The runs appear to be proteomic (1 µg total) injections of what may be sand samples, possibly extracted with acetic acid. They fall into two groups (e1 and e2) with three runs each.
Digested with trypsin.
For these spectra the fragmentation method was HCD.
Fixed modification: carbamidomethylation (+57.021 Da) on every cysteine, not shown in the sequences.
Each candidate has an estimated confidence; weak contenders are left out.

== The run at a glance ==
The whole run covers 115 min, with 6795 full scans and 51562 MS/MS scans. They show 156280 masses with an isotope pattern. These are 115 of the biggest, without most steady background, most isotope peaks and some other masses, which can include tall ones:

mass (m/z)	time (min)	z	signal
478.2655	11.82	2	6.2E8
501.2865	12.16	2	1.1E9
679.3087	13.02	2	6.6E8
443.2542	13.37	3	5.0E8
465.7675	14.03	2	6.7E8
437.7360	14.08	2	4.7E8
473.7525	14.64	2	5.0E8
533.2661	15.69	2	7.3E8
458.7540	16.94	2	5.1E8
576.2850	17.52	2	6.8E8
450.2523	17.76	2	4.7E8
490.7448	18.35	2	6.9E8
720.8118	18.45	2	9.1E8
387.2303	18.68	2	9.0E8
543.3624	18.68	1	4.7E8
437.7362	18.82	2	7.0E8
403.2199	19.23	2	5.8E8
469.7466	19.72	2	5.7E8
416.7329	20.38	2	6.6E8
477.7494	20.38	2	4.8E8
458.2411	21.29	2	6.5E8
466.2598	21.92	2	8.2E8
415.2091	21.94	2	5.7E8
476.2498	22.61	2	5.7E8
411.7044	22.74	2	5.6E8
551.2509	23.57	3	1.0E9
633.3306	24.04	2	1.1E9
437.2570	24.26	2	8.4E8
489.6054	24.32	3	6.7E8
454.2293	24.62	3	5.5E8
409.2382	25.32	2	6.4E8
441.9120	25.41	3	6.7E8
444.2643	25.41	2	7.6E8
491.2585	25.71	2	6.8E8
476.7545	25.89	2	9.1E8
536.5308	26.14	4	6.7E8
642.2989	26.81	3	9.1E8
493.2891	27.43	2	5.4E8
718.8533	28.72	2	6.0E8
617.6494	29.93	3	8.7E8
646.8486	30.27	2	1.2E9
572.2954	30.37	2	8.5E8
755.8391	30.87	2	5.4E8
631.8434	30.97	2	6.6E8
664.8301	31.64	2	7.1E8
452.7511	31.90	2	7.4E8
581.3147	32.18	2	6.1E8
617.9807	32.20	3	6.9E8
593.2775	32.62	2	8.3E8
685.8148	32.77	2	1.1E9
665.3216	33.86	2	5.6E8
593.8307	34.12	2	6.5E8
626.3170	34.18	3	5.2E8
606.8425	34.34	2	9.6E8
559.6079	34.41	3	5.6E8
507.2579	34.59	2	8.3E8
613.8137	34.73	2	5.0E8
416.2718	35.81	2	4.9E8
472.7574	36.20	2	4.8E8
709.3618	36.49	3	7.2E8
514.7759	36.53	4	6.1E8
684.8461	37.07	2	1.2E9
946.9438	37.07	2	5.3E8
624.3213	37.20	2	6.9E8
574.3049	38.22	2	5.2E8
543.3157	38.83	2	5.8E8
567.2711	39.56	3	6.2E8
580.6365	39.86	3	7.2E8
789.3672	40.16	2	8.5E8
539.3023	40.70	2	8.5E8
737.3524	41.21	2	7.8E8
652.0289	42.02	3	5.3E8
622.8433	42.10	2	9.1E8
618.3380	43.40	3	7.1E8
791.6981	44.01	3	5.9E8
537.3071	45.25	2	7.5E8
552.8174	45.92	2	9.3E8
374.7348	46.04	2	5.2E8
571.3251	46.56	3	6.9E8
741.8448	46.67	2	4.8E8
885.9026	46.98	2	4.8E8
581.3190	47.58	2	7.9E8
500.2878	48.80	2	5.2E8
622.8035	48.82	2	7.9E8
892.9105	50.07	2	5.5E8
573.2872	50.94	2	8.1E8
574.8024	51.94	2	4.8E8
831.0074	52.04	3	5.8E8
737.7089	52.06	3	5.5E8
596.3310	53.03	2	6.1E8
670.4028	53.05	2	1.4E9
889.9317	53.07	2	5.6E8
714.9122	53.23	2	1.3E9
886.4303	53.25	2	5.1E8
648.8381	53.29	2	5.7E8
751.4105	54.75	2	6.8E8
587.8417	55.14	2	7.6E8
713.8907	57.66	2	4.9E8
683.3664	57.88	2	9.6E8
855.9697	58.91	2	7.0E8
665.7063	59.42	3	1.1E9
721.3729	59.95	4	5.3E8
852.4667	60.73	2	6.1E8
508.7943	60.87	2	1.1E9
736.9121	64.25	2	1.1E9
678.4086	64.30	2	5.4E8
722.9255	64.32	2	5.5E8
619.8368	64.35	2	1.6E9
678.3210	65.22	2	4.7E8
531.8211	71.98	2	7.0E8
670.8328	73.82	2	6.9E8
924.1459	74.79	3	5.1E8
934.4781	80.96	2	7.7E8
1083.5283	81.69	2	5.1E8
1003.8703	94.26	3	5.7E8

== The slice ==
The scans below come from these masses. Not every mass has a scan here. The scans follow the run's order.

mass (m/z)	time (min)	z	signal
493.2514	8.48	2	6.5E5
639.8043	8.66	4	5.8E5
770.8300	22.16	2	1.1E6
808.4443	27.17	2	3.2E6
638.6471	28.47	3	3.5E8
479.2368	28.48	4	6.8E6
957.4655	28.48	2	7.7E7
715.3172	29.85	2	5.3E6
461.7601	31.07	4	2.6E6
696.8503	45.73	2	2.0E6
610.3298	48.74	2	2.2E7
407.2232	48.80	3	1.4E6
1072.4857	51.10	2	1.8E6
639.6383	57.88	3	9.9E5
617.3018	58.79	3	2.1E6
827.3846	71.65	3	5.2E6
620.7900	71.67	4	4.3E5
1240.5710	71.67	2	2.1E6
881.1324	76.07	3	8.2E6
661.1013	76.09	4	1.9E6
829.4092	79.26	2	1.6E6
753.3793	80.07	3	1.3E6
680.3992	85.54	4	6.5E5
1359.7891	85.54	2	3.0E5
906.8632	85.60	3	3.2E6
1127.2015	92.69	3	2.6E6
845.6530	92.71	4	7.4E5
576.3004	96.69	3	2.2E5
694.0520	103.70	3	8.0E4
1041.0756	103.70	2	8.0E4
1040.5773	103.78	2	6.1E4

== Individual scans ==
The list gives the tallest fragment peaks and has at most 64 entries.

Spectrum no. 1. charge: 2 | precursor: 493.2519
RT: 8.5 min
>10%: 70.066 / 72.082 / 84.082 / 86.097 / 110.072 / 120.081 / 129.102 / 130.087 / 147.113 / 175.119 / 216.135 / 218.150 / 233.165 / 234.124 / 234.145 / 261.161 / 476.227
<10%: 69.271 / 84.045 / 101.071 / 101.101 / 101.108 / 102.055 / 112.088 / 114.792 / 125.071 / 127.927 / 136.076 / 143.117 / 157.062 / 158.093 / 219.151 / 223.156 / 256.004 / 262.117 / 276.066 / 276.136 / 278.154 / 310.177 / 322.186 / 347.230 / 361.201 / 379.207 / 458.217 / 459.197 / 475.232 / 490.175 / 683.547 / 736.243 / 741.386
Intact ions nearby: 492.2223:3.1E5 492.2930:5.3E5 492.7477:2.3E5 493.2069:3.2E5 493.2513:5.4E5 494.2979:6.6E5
Candidates, best first: no peptide assigned

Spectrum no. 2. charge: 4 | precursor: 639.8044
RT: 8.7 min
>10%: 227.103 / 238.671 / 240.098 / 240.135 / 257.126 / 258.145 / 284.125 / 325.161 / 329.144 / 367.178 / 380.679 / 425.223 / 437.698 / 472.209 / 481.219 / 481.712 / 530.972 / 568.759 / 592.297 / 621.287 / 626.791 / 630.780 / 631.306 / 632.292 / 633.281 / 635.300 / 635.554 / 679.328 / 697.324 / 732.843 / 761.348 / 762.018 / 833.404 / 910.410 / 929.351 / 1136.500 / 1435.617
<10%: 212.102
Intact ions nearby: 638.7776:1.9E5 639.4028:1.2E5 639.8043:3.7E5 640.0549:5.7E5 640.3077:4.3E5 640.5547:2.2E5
Candidates, best first: {"QQQQHQNSIAEKPEGSSSGSATEK": "probable, 90%"}
Marked peaks:
227.10	int. PE
240.10	b2-NH3
257.13	b2
258.15	y2-H2O
284.13	int. PEG
367.18	b3-H2O
380.68	b6-H2O^2+
437.70	b7-H2O^2+
481.22	b8-H2O^2+
481.71	b8-NH3^2+
568.76	y12^2+
592.30	y6
632.29	b5-H2O
633.28	b5-NH3
635.30	precursor-H2O^4+
635.55	precursor-NH3^4+
679.33	y7
697.32	y14^2+
732.84	y15^2+
910.41	y10
1136.50	y12

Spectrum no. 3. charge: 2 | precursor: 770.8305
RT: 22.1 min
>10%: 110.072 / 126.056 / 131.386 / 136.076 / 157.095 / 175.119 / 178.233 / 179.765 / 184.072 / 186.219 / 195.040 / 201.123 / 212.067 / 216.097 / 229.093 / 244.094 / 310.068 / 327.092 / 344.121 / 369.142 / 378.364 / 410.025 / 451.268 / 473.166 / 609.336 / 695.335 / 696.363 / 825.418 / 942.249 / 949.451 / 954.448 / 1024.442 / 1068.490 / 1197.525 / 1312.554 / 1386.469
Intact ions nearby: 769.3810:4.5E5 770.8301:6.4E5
Candidates, best first: {"NNDENEESSAYLR": "secure, 99%"}
Marked peaks:
136.08	imm. Y
175.12	y1
212.07	b2-NH3
216.10	int. EN-CO
229.09	b2
244.09	int. EN
327.09	b3-NH3
344.12	b3
451.27	y3
473.17	b4
609.34	y5
696.36	y6
825.42	y7
954.45	y8
1068.49	y9
1197.53	y10
1312.55	y11

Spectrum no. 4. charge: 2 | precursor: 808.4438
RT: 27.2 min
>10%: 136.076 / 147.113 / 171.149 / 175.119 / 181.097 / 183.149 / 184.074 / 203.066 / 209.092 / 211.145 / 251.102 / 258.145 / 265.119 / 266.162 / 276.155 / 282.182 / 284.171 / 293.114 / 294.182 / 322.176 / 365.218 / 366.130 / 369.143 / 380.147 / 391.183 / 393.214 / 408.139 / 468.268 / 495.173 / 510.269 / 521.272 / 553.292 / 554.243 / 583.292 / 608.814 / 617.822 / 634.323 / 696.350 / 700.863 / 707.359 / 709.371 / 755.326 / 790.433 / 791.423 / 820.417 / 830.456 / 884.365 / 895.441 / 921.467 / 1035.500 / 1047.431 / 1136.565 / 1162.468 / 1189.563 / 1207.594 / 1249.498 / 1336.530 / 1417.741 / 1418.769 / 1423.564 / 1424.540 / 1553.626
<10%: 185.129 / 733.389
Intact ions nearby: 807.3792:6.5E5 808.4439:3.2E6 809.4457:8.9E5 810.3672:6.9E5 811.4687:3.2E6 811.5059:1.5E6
Candidates, best first: {"VVPIATNTSVSSSTPR": "probable, 90%"}
Marked peaks:
171.15	a2
175.12	y1
634.32	y6
700.86	y14-NH3^2+
709.37	y14^2+
733.39	y7
820.42	y8
921.47	y9
1035.50	y10
1136.57	y11
1207.59	y12
1417.74	y14

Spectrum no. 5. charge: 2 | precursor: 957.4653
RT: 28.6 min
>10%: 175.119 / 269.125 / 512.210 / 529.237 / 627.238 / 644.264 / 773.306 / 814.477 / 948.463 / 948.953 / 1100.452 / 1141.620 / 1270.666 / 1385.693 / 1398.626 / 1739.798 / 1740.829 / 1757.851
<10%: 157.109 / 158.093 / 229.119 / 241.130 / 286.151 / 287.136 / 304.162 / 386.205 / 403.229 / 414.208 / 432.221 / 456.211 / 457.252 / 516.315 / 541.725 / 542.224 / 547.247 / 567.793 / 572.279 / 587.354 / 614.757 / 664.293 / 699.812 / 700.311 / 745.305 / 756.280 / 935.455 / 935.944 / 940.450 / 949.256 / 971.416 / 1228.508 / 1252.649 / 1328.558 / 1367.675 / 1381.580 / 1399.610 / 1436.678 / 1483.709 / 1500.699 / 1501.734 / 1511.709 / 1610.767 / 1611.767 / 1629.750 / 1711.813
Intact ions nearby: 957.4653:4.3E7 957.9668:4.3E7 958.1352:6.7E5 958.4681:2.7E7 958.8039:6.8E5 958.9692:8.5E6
Candidates, best first: {"REQDDEPTEQVAIVER": "secure, 99%"}
Marked peaks:
157.11	y1-H2O
158.09	y1-NH3
175.12	y1
229.12	int. VE
269.13	b2-NH3
286.15	b2
287.14	y2-NH3
304.16	y2
386.21	y3-NH3
403.23	y3
414.21	b3
456.21	int. PTEQ
512.21	b4-NH3
516.32	y4
529.24	b4
541.73	b9-H2O^2+
542.22	b9-H2O^2+ 13C
587.35	y5
614.76	b10^2+
627.24	b5-NH3
644.26	b5
664.29	b11^2+
699.81	b12^2+
700.31	b12^2+ 13C
756.28	b6-NH3
773.31	b6
814.48	y7
948.46	precursor-H2O^2+
948.95	precursor-NH3^2+
971.42	b8
1100.45	b9
1141.62	y10
1228.51	b10
1252.65	y11-H2O
1270.67	y11
1367.68	y12-H2O
1381.58	b12-NH3
1385.69	y12
1398.63	b12
1483.71	y13-NH3
1511.71	b13
1610.77	b14
1611.77	y14-NH3
1711.81	a15
1739.80	b15

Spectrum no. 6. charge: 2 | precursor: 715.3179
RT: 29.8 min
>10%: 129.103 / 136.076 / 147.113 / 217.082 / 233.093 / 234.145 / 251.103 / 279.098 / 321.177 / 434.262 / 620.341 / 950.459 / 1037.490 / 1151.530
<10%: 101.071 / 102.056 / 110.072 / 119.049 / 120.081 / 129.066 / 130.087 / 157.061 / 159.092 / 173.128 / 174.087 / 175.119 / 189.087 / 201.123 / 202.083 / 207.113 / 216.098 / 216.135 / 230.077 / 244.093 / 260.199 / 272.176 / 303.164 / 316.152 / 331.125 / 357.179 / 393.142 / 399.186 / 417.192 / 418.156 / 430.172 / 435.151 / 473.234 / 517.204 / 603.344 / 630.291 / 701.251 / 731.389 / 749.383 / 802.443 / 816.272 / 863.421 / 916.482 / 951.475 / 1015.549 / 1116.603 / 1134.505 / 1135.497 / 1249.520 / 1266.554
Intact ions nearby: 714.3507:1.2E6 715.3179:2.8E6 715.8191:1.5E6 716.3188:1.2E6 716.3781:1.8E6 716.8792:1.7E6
Candidates, best first: {"YDNSSNEWISSK": "secure, 99%"}
Marked peaks:
102.06	imm. E
129.10	y1-H2O
130.09	y1-NH3
136.08	imm. Y
147.11	y1
159.09	imm. W
173.13	int. IS-CO
174.09	int. NS-CO
201.12	int. IS
202.08	int. NS
216.10	int. NE-CO
216.14	y2-H2O
230.08	int. DN
234.15	y2
244.09	int. NE
251.10	a2
279.10	b2
303.16	y3-H2O
321.18	y3
331.13	int. SNE
393.14	b3
418.16	int. SSNE
430.17	int. NEW
434.26	y4
517.20	int. SNEW
620.34	y5
749.38	y6
863.42	y7
950.46	y8
1037.49	y9
1134.51	y10-NH3
1151.53	y10
1266.55	y11

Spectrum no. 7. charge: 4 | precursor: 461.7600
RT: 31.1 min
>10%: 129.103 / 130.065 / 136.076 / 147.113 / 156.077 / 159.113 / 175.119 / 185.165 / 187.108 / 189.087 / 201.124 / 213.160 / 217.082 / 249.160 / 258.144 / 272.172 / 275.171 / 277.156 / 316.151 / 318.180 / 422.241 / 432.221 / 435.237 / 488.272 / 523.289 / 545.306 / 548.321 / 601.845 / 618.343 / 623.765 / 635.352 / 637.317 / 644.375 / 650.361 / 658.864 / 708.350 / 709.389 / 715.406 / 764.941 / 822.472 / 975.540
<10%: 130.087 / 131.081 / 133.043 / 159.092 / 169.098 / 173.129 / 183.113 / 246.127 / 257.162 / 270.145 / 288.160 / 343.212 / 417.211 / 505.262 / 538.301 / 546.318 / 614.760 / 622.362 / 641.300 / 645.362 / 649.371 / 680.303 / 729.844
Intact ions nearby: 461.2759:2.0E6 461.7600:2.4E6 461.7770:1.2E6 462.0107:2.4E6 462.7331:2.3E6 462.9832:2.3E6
Candidates, best first: {"VSEVLNARPPHVIGAER": "secure, 99%"}
Marked peaks:
159.11	a2
169.10	b2-H2O
175.12	y1
187.11	b2
316.15	b3
432.22	y4
488.27	y9^2+
523.29	b10-H2O^2+
545.31	y5
601.85	y11^2+
644.38	y6
650.36	b12^2+
658.86	y12^2+
715.41	y13^2+
764.94	y14^2+
975.54	y9

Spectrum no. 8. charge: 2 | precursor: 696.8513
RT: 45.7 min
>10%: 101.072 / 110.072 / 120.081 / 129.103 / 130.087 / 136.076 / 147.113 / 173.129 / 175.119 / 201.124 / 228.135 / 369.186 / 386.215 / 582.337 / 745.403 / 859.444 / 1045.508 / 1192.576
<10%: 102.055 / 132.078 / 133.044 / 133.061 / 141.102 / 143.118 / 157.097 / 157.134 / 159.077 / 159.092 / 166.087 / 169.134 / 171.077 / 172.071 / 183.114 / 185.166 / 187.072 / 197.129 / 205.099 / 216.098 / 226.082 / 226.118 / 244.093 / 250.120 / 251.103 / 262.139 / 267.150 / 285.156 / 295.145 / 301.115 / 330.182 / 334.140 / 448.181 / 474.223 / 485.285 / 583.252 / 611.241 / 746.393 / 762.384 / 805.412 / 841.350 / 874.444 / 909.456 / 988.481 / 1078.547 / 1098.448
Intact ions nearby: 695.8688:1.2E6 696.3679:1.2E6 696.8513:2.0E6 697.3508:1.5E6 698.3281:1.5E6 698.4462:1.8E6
Candidates, best first: {"SLFGENYPVPNR": "secure, 99%"}
Marked peaks:
102.06	imm. E
120.08	imm. F
136.08	imm. Y
159.08	int. GE-CO
169.13	int. PV-CO
173.13	a2
175.12	y1
183.11	b2-H2O
187.07	int. GE
197.13	int. PV
201.12	b2
205.10	int. FG
216.10	int. EN-CO
226.08	int. EN-H2O
244.09	int. EN
301.12	int. GEN
330.18	b3-H2O
334.14	int. FGE
369.19	y3-NH3
386.22	y3
448.18	int. FGEN
485.29	y4
582.34	y5
745.40	y6
859.44	y7
988.48	y8
1045.51	y9
1192.58	y10

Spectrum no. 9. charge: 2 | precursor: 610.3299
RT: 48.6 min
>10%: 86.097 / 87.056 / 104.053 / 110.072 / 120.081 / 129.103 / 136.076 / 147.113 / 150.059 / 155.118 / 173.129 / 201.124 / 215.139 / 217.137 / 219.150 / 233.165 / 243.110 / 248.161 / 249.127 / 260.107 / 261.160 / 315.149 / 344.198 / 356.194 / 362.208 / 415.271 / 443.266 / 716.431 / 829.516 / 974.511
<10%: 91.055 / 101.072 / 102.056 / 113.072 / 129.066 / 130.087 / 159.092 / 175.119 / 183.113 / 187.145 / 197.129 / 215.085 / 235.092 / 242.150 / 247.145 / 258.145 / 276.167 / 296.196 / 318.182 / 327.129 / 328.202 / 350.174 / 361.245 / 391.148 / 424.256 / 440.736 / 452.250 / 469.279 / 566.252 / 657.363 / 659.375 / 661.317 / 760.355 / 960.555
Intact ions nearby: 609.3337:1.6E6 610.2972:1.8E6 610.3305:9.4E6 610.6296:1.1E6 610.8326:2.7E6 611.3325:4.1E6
Candidates, best first: {"AGMMIGANLITK": "secure, 99%"}
Marked peaks:
86.10	imm. L/I
87.06	imm. N
101.07	a2
104.05	imm. M
129.07	b2
129.10	y1-H2O
130.09	y1-NH3
147.11	y1
242.15	int. IGA
243.11	int. GAN
248.16	y2
260.11	b3
356.19	int. IGAN
361.25	y3
391.15	b4
716.43	y7
829.52	y8
960.56	y9

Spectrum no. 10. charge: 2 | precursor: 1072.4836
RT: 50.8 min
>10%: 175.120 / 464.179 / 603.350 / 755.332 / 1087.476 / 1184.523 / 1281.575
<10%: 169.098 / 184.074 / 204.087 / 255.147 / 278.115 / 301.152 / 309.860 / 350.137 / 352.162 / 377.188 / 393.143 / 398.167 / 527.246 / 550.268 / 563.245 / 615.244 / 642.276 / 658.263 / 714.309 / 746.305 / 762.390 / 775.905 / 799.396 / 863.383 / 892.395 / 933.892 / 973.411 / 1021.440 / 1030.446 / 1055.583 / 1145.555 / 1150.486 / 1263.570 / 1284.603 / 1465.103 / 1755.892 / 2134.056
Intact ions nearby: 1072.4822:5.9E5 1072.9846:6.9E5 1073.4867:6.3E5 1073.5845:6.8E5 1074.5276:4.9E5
Candidates, best first: {"GGSVNYDAVPPGGPSFDHEEL": "probable, 90%"}
Marked peaks:
184.07	b3-H2O
278.12	int. NY
301.15	b4
350.14	int. YDA
393.14	int. NYD
398.17	b5-NH3
464.18	int. NYDA
527.25	y4
642.28	y5
746.31	b8-H2O
863.38	b9
933.89	b19-NH3^2+
973.41	y8
1030.45	y9
1087.48	y10
1184.52	y11
1263.57	y12-H2O
1281.58	y12

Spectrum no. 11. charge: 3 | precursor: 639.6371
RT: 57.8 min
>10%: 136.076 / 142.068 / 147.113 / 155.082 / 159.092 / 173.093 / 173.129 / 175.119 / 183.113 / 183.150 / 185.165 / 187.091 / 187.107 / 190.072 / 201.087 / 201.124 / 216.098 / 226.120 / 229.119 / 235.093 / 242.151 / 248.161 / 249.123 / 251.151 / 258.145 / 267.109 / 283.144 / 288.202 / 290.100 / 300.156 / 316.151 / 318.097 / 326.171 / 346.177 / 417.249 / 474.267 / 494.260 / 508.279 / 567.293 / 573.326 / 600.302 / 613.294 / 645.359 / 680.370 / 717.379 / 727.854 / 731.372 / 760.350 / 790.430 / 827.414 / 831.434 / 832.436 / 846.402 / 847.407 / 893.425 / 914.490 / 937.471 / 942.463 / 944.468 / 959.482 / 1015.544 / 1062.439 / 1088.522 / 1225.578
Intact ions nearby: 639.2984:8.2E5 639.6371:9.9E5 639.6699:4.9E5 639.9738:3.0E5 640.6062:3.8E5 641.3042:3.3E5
Candidates, best first: {"MMSLDIHELDQEAIDR as its M+1 isotope": "secure, 99%"}
Marked peaks:
175.12	y1
235.09	a2
300.16	int. AID
316.15	int. SLD
474.27	y4
613.29	y10^2+
731.37	y6
827.41	y14^2+
846.40	y7
847.41	y7 13C
942.46	y8-NH3
959.48	y8
1088.52	y9
1225.58	y10

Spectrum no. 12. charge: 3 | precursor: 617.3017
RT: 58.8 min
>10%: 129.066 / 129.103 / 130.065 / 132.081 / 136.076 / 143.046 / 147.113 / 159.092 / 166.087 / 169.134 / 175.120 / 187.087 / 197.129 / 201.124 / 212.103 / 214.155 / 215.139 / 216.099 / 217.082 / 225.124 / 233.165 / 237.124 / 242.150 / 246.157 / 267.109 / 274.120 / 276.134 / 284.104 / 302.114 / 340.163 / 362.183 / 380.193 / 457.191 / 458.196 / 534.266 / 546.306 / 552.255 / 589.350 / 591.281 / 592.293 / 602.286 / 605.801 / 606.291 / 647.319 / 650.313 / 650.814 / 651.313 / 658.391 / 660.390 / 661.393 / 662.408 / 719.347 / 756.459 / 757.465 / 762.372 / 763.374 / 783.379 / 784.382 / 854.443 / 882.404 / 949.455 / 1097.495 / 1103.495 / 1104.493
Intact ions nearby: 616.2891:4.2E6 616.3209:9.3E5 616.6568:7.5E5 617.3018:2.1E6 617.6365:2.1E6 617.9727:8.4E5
Candidates, best first: {"HEIPGGQYTNLQFQAF": "secure, 99%"}
Marked peaks:
136.08	imm. Y
166.09	y1
212.10	int. PGG
237.12	y2
267.11	b2
340.16	int. PGGQ
362.18	b3-H2O
380.19	b3
534.27	b5
591.28	b6
605.80	b11^2+
719.35	b7
882.40	b8
1097.50	b10

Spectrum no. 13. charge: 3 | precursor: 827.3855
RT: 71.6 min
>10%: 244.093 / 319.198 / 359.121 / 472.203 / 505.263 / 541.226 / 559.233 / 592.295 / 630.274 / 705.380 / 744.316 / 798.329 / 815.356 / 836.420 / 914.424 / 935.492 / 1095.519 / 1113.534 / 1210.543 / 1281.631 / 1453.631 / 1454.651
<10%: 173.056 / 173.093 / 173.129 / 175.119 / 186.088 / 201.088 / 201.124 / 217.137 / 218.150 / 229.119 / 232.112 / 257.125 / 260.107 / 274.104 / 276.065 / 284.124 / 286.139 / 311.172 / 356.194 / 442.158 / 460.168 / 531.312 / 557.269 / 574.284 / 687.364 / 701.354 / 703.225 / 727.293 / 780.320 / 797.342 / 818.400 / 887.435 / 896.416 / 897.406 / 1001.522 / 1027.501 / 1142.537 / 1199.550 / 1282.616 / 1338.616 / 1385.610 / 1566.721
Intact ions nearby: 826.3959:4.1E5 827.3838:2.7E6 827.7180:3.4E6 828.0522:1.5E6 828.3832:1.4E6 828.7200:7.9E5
Candidates, best first: {"AEGSDVANAVLDGADCVMLSGETAK": "secure, 99%"}
Marked peaks:
173.06	int. DG
173.09	a2
186.09	int. AN
201.09	b2
201.12	y2-NH3
218.15	y2
229.12	int. LD
232.11	int. CV-CO
244.09	int. DGA
257.13	int. ANA
260.11	int. CV
274.10	int. EGS
276.07	int. DC
286.14	int. DVA
319.20	y3
356.19	int. VANA
359.12	int. DGAD
442.16	b5-H2O
460.17	b5
505.26	y5
541.23	b6-H2O
559.23	b6
574.28	y6-H2O
592.30	y6
630.27	b7
687.36	y7-H2O
705.38	y7
727.29	b8-NH3
744.32	b8
797.34	b9-H2O
798.33	b9-NH3
815.36	b9
836.42	y8
896.42	b10-H2O
914.42	b10
935.49	y9
1027.50	b11
1095.52	y10
1142.54	b12
1199.55	b13
1210.54	y11
1338.62	y13
1385.61	b15
1453.63	y14
1566.72	y15

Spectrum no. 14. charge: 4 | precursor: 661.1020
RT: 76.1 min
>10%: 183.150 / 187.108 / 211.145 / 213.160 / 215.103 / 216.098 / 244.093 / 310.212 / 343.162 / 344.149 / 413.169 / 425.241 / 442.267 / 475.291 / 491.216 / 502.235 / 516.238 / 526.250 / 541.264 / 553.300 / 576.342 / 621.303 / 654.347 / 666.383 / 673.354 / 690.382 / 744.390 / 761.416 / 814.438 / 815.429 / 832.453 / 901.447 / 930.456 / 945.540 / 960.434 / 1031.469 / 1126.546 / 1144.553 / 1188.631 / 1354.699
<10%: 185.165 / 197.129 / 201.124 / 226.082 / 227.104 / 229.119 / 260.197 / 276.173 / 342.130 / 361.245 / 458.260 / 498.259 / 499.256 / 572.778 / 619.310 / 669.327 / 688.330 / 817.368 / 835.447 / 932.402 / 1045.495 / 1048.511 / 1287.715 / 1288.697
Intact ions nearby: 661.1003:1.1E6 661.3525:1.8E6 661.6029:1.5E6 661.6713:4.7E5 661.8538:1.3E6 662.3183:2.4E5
Candidates, best first: {"VDEFKPEDALPIVDQLAANTNTLK": "secure, 99%"}
Marked peaks:
183.15	int. LP-CO
185.17	int. IV-CO
187.11	a2
211.15	int. LP
213.16	int. IV
215.10	b2
216.10	int. NT
227.10	int. PE
244.09	int. DQ
260.20	y2
276.17	int. FK
310.21	int. PIV
342.13	int. PED
343.16	int. VDQ
344.15	b3
361.25	y3
413.17	int. PEDA
425.24	int. PIVD
458.26	y4-NH3
475.29	y4
491.22	b4
516.24	b9^2+
526.25	int. PEDAL
553.30	int. PIVDQ
572.78	b10^2+
576.34	y5
619.31	b5
621.30	b11^2+
666.38	int. PIVDQL
669.33	b12-NH3^2+
673.35	y6-NH3
690.38	y6
744.39	y7-NH3
761.42	y7
814.44	y8-H2O
815.43	y8-NH3
832.45	y8
945.54	y9
960.43	b8
1031.47	b9
1126.55	b10-H2O
1144.55	b10
1188.63	y11
1287.72	y12
1354.70	b12

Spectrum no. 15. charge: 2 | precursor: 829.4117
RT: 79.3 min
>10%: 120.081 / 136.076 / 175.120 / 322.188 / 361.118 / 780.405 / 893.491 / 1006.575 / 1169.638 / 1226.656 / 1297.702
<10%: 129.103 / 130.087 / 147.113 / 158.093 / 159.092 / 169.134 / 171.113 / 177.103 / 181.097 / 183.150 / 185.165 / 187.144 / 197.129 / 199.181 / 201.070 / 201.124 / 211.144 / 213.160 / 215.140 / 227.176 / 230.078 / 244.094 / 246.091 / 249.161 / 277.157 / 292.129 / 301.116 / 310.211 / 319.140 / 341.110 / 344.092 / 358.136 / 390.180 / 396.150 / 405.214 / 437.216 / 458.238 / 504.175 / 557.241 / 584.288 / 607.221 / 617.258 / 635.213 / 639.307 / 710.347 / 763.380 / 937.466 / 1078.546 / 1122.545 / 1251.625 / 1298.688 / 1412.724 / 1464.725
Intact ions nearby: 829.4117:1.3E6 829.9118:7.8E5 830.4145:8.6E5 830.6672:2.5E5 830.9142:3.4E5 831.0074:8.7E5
Candidates, best first: {"MNDAGYLIPVFDFR": "secure, 99%"}
Marked peaks:
120.08	imm. F
136.08	imm. Y
158.09	y1-NH3
169.13	int. PV-CO
175.12	y1
183.15	int. IP-CO
197.13	int. PV
199.18	int. LI-CO
211.14	int. IP
227.18	int. LI
230.08	int. ND
244.09	int. DAG
246.09	b2
249.16	int. YL-CO
277.16	int. YL
292.13	int. AGY
301.12	int. NDA
310.21	int. IPV
322.19	y2
344.09	b3-NH3
358.14	int. NDAG
361.12	b3
405.21	int. AGYL
437.22	y3
584.29	y4
635.21	b6-NH3
763.38	y6-NH3
780.41	y6
893.49	y7
1006.58	y8
1169.64	y9
1226.66	y10
1297.70	y11
1412.72	y12

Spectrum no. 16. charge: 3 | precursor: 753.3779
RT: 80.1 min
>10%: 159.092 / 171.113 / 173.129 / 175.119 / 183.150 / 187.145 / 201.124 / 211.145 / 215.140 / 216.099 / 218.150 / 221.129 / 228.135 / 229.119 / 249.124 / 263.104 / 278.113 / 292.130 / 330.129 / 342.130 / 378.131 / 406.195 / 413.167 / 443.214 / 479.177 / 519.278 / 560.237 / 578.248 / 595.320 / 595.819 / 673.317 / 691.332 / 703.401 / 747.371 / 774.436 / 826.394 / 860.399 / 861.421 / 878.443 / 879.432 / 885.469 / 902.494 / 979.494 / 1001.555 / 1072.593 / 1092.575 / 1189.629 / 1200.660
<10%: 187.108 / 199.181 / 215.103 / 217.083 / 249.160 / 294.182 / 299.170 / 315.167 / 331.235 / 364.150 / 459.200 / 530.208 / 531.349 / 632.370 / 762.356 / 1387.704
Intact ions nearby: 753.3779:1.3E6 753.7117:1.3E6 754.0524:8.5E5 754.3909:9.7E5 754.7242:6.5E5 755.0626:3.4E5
Candidates, best first: {"AVANETGSFFFLINGPEVMSK": "uncertain, 60%", "anything else": "uncertain, 40%"}
Marked peaks:
171.11	b2
673.32	y6-NH3
747.37	y7
861.42	y8
878.44	y16-H2O^2+

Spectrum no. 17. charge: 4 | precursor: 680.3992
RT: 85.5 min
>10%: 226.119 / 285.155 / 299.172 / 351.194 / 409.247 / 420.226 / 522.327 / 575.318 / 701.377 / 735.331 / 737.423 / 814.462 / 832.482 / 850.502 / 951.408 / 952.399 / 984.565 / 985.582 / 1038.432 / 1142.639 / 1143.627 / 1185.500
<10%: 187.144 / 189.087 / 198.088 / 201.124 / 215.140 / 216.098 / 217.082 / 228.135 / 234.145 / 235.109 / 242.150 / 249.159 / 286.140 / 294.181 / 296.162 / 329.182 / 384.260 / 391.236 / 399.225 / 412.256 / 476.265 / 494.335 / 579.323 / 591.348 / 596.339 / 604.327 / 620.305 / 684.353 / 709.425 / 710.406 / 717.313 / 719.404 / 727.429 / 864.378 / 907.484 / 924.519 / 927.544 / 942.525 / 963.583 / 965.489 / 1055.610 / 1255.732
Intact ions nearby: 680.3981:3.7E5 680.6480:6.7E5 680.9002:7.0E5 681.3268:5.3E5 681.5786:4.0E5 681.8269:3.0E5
Candidates, best first: {"LANITTINTLPPTLLSAGILPQMVAR": "secure, 99%"}
Marked peaks:
187.14	int. IT-CO
198.09	int. NT-H2O
201.12	int. LS
215.14	int. IT
216.10	int. NT
226.12	int. PQ
228.14	int. NI
242.15	int. AGI
296.16	int. PPT
299.17	b3
329.18	int. NIT
351.19	y6^2+
384.26	a4
399.23	y7-NH3^2+
409.25	int. TLPP
412.26	b4
476.27	y4
522.33	int. PPTLL
596.34	b6-H2O
604.33	y5
684.35	y6-NH3
701.38	y6
709.43	b7-H2O
710.41	b7-NH3
727.43	b7
814.46	y7
832.48	y16^2+
924.52	b9-H2O
927.54	y8
942.53	b9
984.57	y9
1055.61	b10
1142.64	y11

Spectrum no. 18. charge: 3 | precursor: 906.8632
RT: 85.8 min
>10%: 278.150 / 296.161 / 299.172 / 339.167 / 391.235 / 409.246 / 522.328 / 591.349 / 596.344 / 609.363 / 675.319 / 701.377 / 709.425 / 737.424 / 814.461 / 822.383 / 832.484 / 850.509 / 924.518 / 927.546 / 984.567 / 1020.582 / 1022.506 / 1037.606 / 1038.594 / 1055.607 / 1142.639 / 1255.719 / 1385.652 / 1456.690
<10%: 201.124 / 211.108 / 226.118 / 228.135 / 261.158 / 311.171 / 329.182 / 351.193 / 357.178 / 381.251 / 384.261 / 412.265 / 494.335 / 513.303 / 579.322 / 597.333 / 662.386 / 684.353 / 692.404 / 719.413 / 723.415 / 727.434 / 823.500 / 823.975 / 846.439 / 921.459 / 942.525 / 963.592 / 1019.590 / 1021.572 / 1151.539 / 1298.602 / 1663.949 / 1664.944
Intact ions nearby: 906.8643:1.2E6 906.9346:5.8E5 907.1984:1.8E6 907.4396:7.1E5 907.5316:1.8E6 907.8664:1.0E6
Same neutral mass as scan 17, at another charge and at about the same time. Shared peaks include scan 17's b10, y6, y6^2+, y7, y8, y9, y11 and y16^2+.
Candidates, best first: {"LANITTINTLPPTLLSAGILPQMVAR": "probable, 90%"}
Marked peaks:
201.12	int. LS
226.12	int. PQ
228.14	int. NI
278.15	int. PPT-H2O
296.16	int. PPT
299.17	b3
311.17	int. NIT-H2O
329.18	int. NIT
351.19	y6^2+
381.25	int. GILP
409.25	int. TLPP
513.30	b5
522.33	int. PPTLL
596.34	b6-H2O
609.36	int. PPTLLS
684.35	y6-NH3
701.38	y6
709.43	b7-H2O
727.43	b7
814.46	y7
823.98	y16-NH3^2+
832.48	y16^2+
924.52	b9-H2O
927.55	y8
942.53	b9
984.57	y9
1037.61	b10-H2O
1055.61	b10
1142.64	y11
1255.72	y12

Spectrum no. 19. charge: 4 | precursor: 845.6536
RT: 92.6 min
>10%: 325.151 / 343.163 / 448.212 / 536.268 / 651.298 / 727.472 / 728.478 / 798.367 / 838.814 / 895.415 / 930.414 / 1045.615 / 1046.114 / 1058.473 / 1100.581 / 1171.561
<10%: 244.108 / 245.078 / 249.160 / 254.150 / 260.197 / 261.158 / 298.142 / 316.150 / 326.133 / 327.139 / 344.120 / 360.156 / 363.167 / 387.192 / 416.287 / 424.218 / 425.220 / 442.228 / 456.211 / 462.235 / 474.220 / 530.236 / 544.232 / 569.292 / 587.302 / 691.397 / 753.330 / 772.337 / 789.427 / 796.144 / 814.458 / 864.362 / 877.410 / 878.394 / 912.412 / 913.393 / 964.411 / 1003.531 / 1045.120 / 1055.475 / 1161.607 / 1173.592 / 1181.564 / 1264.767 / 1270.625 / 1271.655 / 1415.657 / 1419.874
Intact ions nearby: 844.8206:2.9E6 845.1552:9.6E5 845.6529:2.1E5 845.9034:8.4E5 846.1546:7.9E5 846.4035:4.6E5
Candidates, best first: {"ASLDSINNDPTTQGWFTNFVLYPFDSTSNK": "probable, 90%"}
Marked peaks:
244.11	int. GW
254.15	b3-H2O
261.16	y2
298.14	int. SLD-H2O
316.15	int. SLD
344.12	int. NND
360.16	int. PFD
363.17	int. FTN
387.19	b4
448.21	y8^2+
456.21	b5-H2O
462.24	int. TNFV
474.22	b5
536.27	y5
569.29	b6-H2O
587.30	b6
651.30	y6
798.37	y7
877.41	y8-H2O
878.39	y8-NH3
895.42	y8
912.41	b9-H2O
913.39	b9-NH3
930.41	b9
1058.47	y9
1171.56	y10
1270.63	y11

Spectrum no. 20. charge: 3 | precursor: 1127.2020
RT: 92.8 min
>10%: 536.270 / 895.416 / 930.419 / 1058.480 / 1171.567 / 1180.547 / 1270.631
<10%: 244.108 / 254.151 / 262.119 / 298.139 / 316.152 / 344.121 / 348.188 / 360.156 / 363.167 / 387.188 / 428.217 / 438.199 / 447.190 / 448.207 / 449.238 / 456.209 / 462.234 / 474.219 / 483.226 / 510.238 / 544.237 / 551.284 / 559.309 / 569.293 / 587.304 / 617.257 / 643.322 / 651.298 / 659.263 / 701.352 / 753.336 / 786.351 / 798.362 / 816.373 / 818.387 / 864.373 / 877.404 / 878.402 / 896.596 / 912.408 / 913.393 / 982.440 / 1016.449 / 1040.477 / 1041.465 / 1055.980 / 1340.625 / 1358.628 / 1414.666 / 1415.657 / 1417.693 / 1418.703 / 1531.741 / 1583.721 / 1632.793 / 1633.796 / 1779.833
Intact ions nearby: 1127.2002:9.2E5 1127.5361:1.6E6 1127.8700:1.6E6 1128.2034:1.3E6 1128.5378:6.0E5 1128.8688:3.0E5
The same neutral mass as scan 19, at another charge and at about the same time. The peaks in common include that scan's y5, y6, y7, y8, y8^2+, y9, y10 and y11.
Candidates, best first: {"ASLDSINNDPTTQGWFTNFVLYPFDSTSNK": "secure, 99%"}
Marked peaks:
244.11	int. GW
254.15	b3-H2O
262.12	int. NF
298.14	int. SLD-H2O
316.15	int. SLD
344.12	int. NND
348.19	y3
360.16	int. PFD
363.17	int. FTN
387.19	b4
428.22	int. PTTQ
447.19	int. PFDS
448.21	y8^2+
449.24	y4
456.21	b5-H2O
462.23	int. TNFV
474.22	b5
510.24	int. FTNF
536.27	y5
559.31	a6
569.29	b6-H2O
587.30	b6
651.30	y6
701.35	b7
798.36	y7
877.40	y8-H2O
878.40	y8-NH3
895.42	y8
912.41	b9-H2O
913.39	b9-NH3
930.42	b9
1040.48	y9-H2O
1041.47	y9-NH3
1058.48	y9
1171.57	y10
1270.63	y11
1414.67	b14
1417.69	y12
1418.70	y12 13C
1531.74	y13
1583.72	b15-NH3
1632.79	y14
1633.80	y14 13C

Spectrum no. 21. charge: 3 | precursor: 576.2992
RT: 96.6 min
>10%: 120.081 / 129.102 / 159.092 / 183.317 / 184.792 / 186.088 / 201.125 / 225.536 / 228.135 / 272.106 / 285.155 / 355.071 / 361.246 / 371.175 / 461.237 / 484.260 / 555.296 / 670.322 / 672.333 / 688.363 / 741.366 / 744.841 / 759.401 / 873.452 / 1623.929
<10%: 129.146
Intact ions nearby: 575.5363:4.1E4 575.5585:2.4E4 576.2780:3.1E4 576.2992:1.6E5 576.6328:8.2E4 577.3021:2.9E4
Candidates, best first: {"(+26)-MNVLADALNAINNAEK": "probable, 90%"}
Marked peaks:
129.10	y1-H2O
186.09	int. NA
228.14	int. LN
272.11	b2
371.18	b3
461.24	y4
484.26	b4
555.30	b5
670.32	b6
688.36	y6
741.37	b7
759.40	y7
873.45	y8

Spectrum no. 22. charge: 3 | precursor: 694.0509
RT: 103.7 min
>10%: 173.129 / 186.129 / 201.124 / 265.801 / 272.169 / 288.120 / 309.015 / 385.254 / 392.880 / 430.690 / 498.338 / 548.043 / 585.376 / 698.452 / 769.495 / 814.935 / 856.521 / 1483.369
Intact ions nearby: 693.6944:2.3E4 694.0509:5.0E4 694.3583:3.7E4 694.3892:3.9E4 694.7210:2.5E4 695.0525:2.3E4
Candidates, best first: {"LGDIDLFSYSLSALSLLPR": "probable, 90%"}
Marked peaks:
173.13	int. SL-CO
201.12	int. SL
272.17	y2
385.25	y3
498.34	y4
585.38	y5
698.45	y6
769.50	y7
856.52	y8

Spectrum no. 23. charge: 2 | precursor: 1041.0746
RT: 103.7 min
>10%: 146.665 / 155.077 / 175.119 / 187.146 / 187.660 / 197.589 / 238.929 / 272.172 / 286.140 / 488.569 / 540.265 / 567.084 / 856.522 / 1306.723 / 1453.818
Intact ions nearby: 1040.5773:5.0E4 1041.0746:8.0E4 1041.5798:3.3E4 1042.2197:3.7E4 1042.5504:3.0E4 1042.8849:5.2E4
Candidates, best first: {"LGDIDLFSYSLSALSLLPR as its M+1 isotope": "probable, 90%"}
Marked peaks:
175.12	y1
272.17	y2
286.14	b3
856.52	y8
1306.72	y12
1453.82	y13

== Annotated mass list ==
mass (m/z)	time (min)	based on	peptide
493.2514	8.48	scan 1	unlabelled
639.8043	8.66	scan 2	QQQQHQNSIAEKPEGSSSGSATEK
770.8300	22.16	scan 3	NNDENEESSAYLR
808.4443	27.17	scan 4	VVPIATNTSVSSSTPR
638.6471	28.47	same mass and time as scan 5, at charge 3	REQDDEPTEQVAIVER
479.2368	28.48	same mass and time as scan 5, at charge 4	REQDDEPTEQVAIVER
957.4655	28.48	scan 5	REQDDEPTEQVAIVER
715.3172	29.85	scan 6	YDNSSNEWISSK
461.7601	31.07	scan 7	VSEVLNARPPHVIGAER
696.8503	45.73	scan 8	SLFGENYPVPNR
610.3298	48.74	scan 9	AGMMIGANLITK
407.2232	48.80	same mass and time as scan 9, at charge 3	AGMMIGANLITK
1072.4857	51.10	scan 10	GGSVNYDAVPPGGPSFDHEEL
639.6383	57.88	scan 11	MMSLDIHELDQEAIDR as its M+1 isotope
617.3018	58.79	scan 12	HEIPGGQYTNLQFQAF
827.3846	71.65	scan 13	AEGSDVANAVLDGADCVMLSGETAK
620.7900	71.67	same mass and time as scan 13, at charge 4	AEGSDVANAVLDGADCVMLSGETAK
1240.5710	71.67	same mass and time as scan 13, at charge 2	AEGSDVANAVLDGADCVMLSGETAK
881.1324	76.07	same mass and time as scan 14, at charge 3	VDEFKPEDALPIVDQLAANTNTLK
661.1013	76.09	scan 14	VDEFKPEDALPIVDQLAANTNTLK
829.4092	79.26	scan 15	MNDAGYLIPVFDFR
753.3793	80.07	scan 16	AVANETGSFFFLINGPEVMSK (uncertain)
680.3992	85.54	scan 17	LANITTINTLPPTLLSAGILPQMVAR
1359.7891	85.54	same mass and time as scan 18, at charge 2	LANITTINTLPPTLLSAGILPQMVAR
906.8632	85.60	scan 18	LANITTINTLPPTLLSAGILPQMVAR
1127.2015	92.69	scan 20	ASLDSINNDPTTQGWFTNFVLYPFDSTSNK
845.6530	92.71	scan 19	ASLDSINNDPTTQGWFTNFVLYPFDSTSNK
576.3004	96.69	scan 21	(+26)-MNVLADALNAINNAEK
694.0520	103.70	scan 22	LGDIDLFSYSLSALSLLPR
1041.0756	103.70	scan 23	LGDIDLFSYSLSALSLLPR as its M+1 isotope
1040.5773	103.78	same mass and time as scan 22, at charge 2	LGDIDLFSYSLSALSLLPR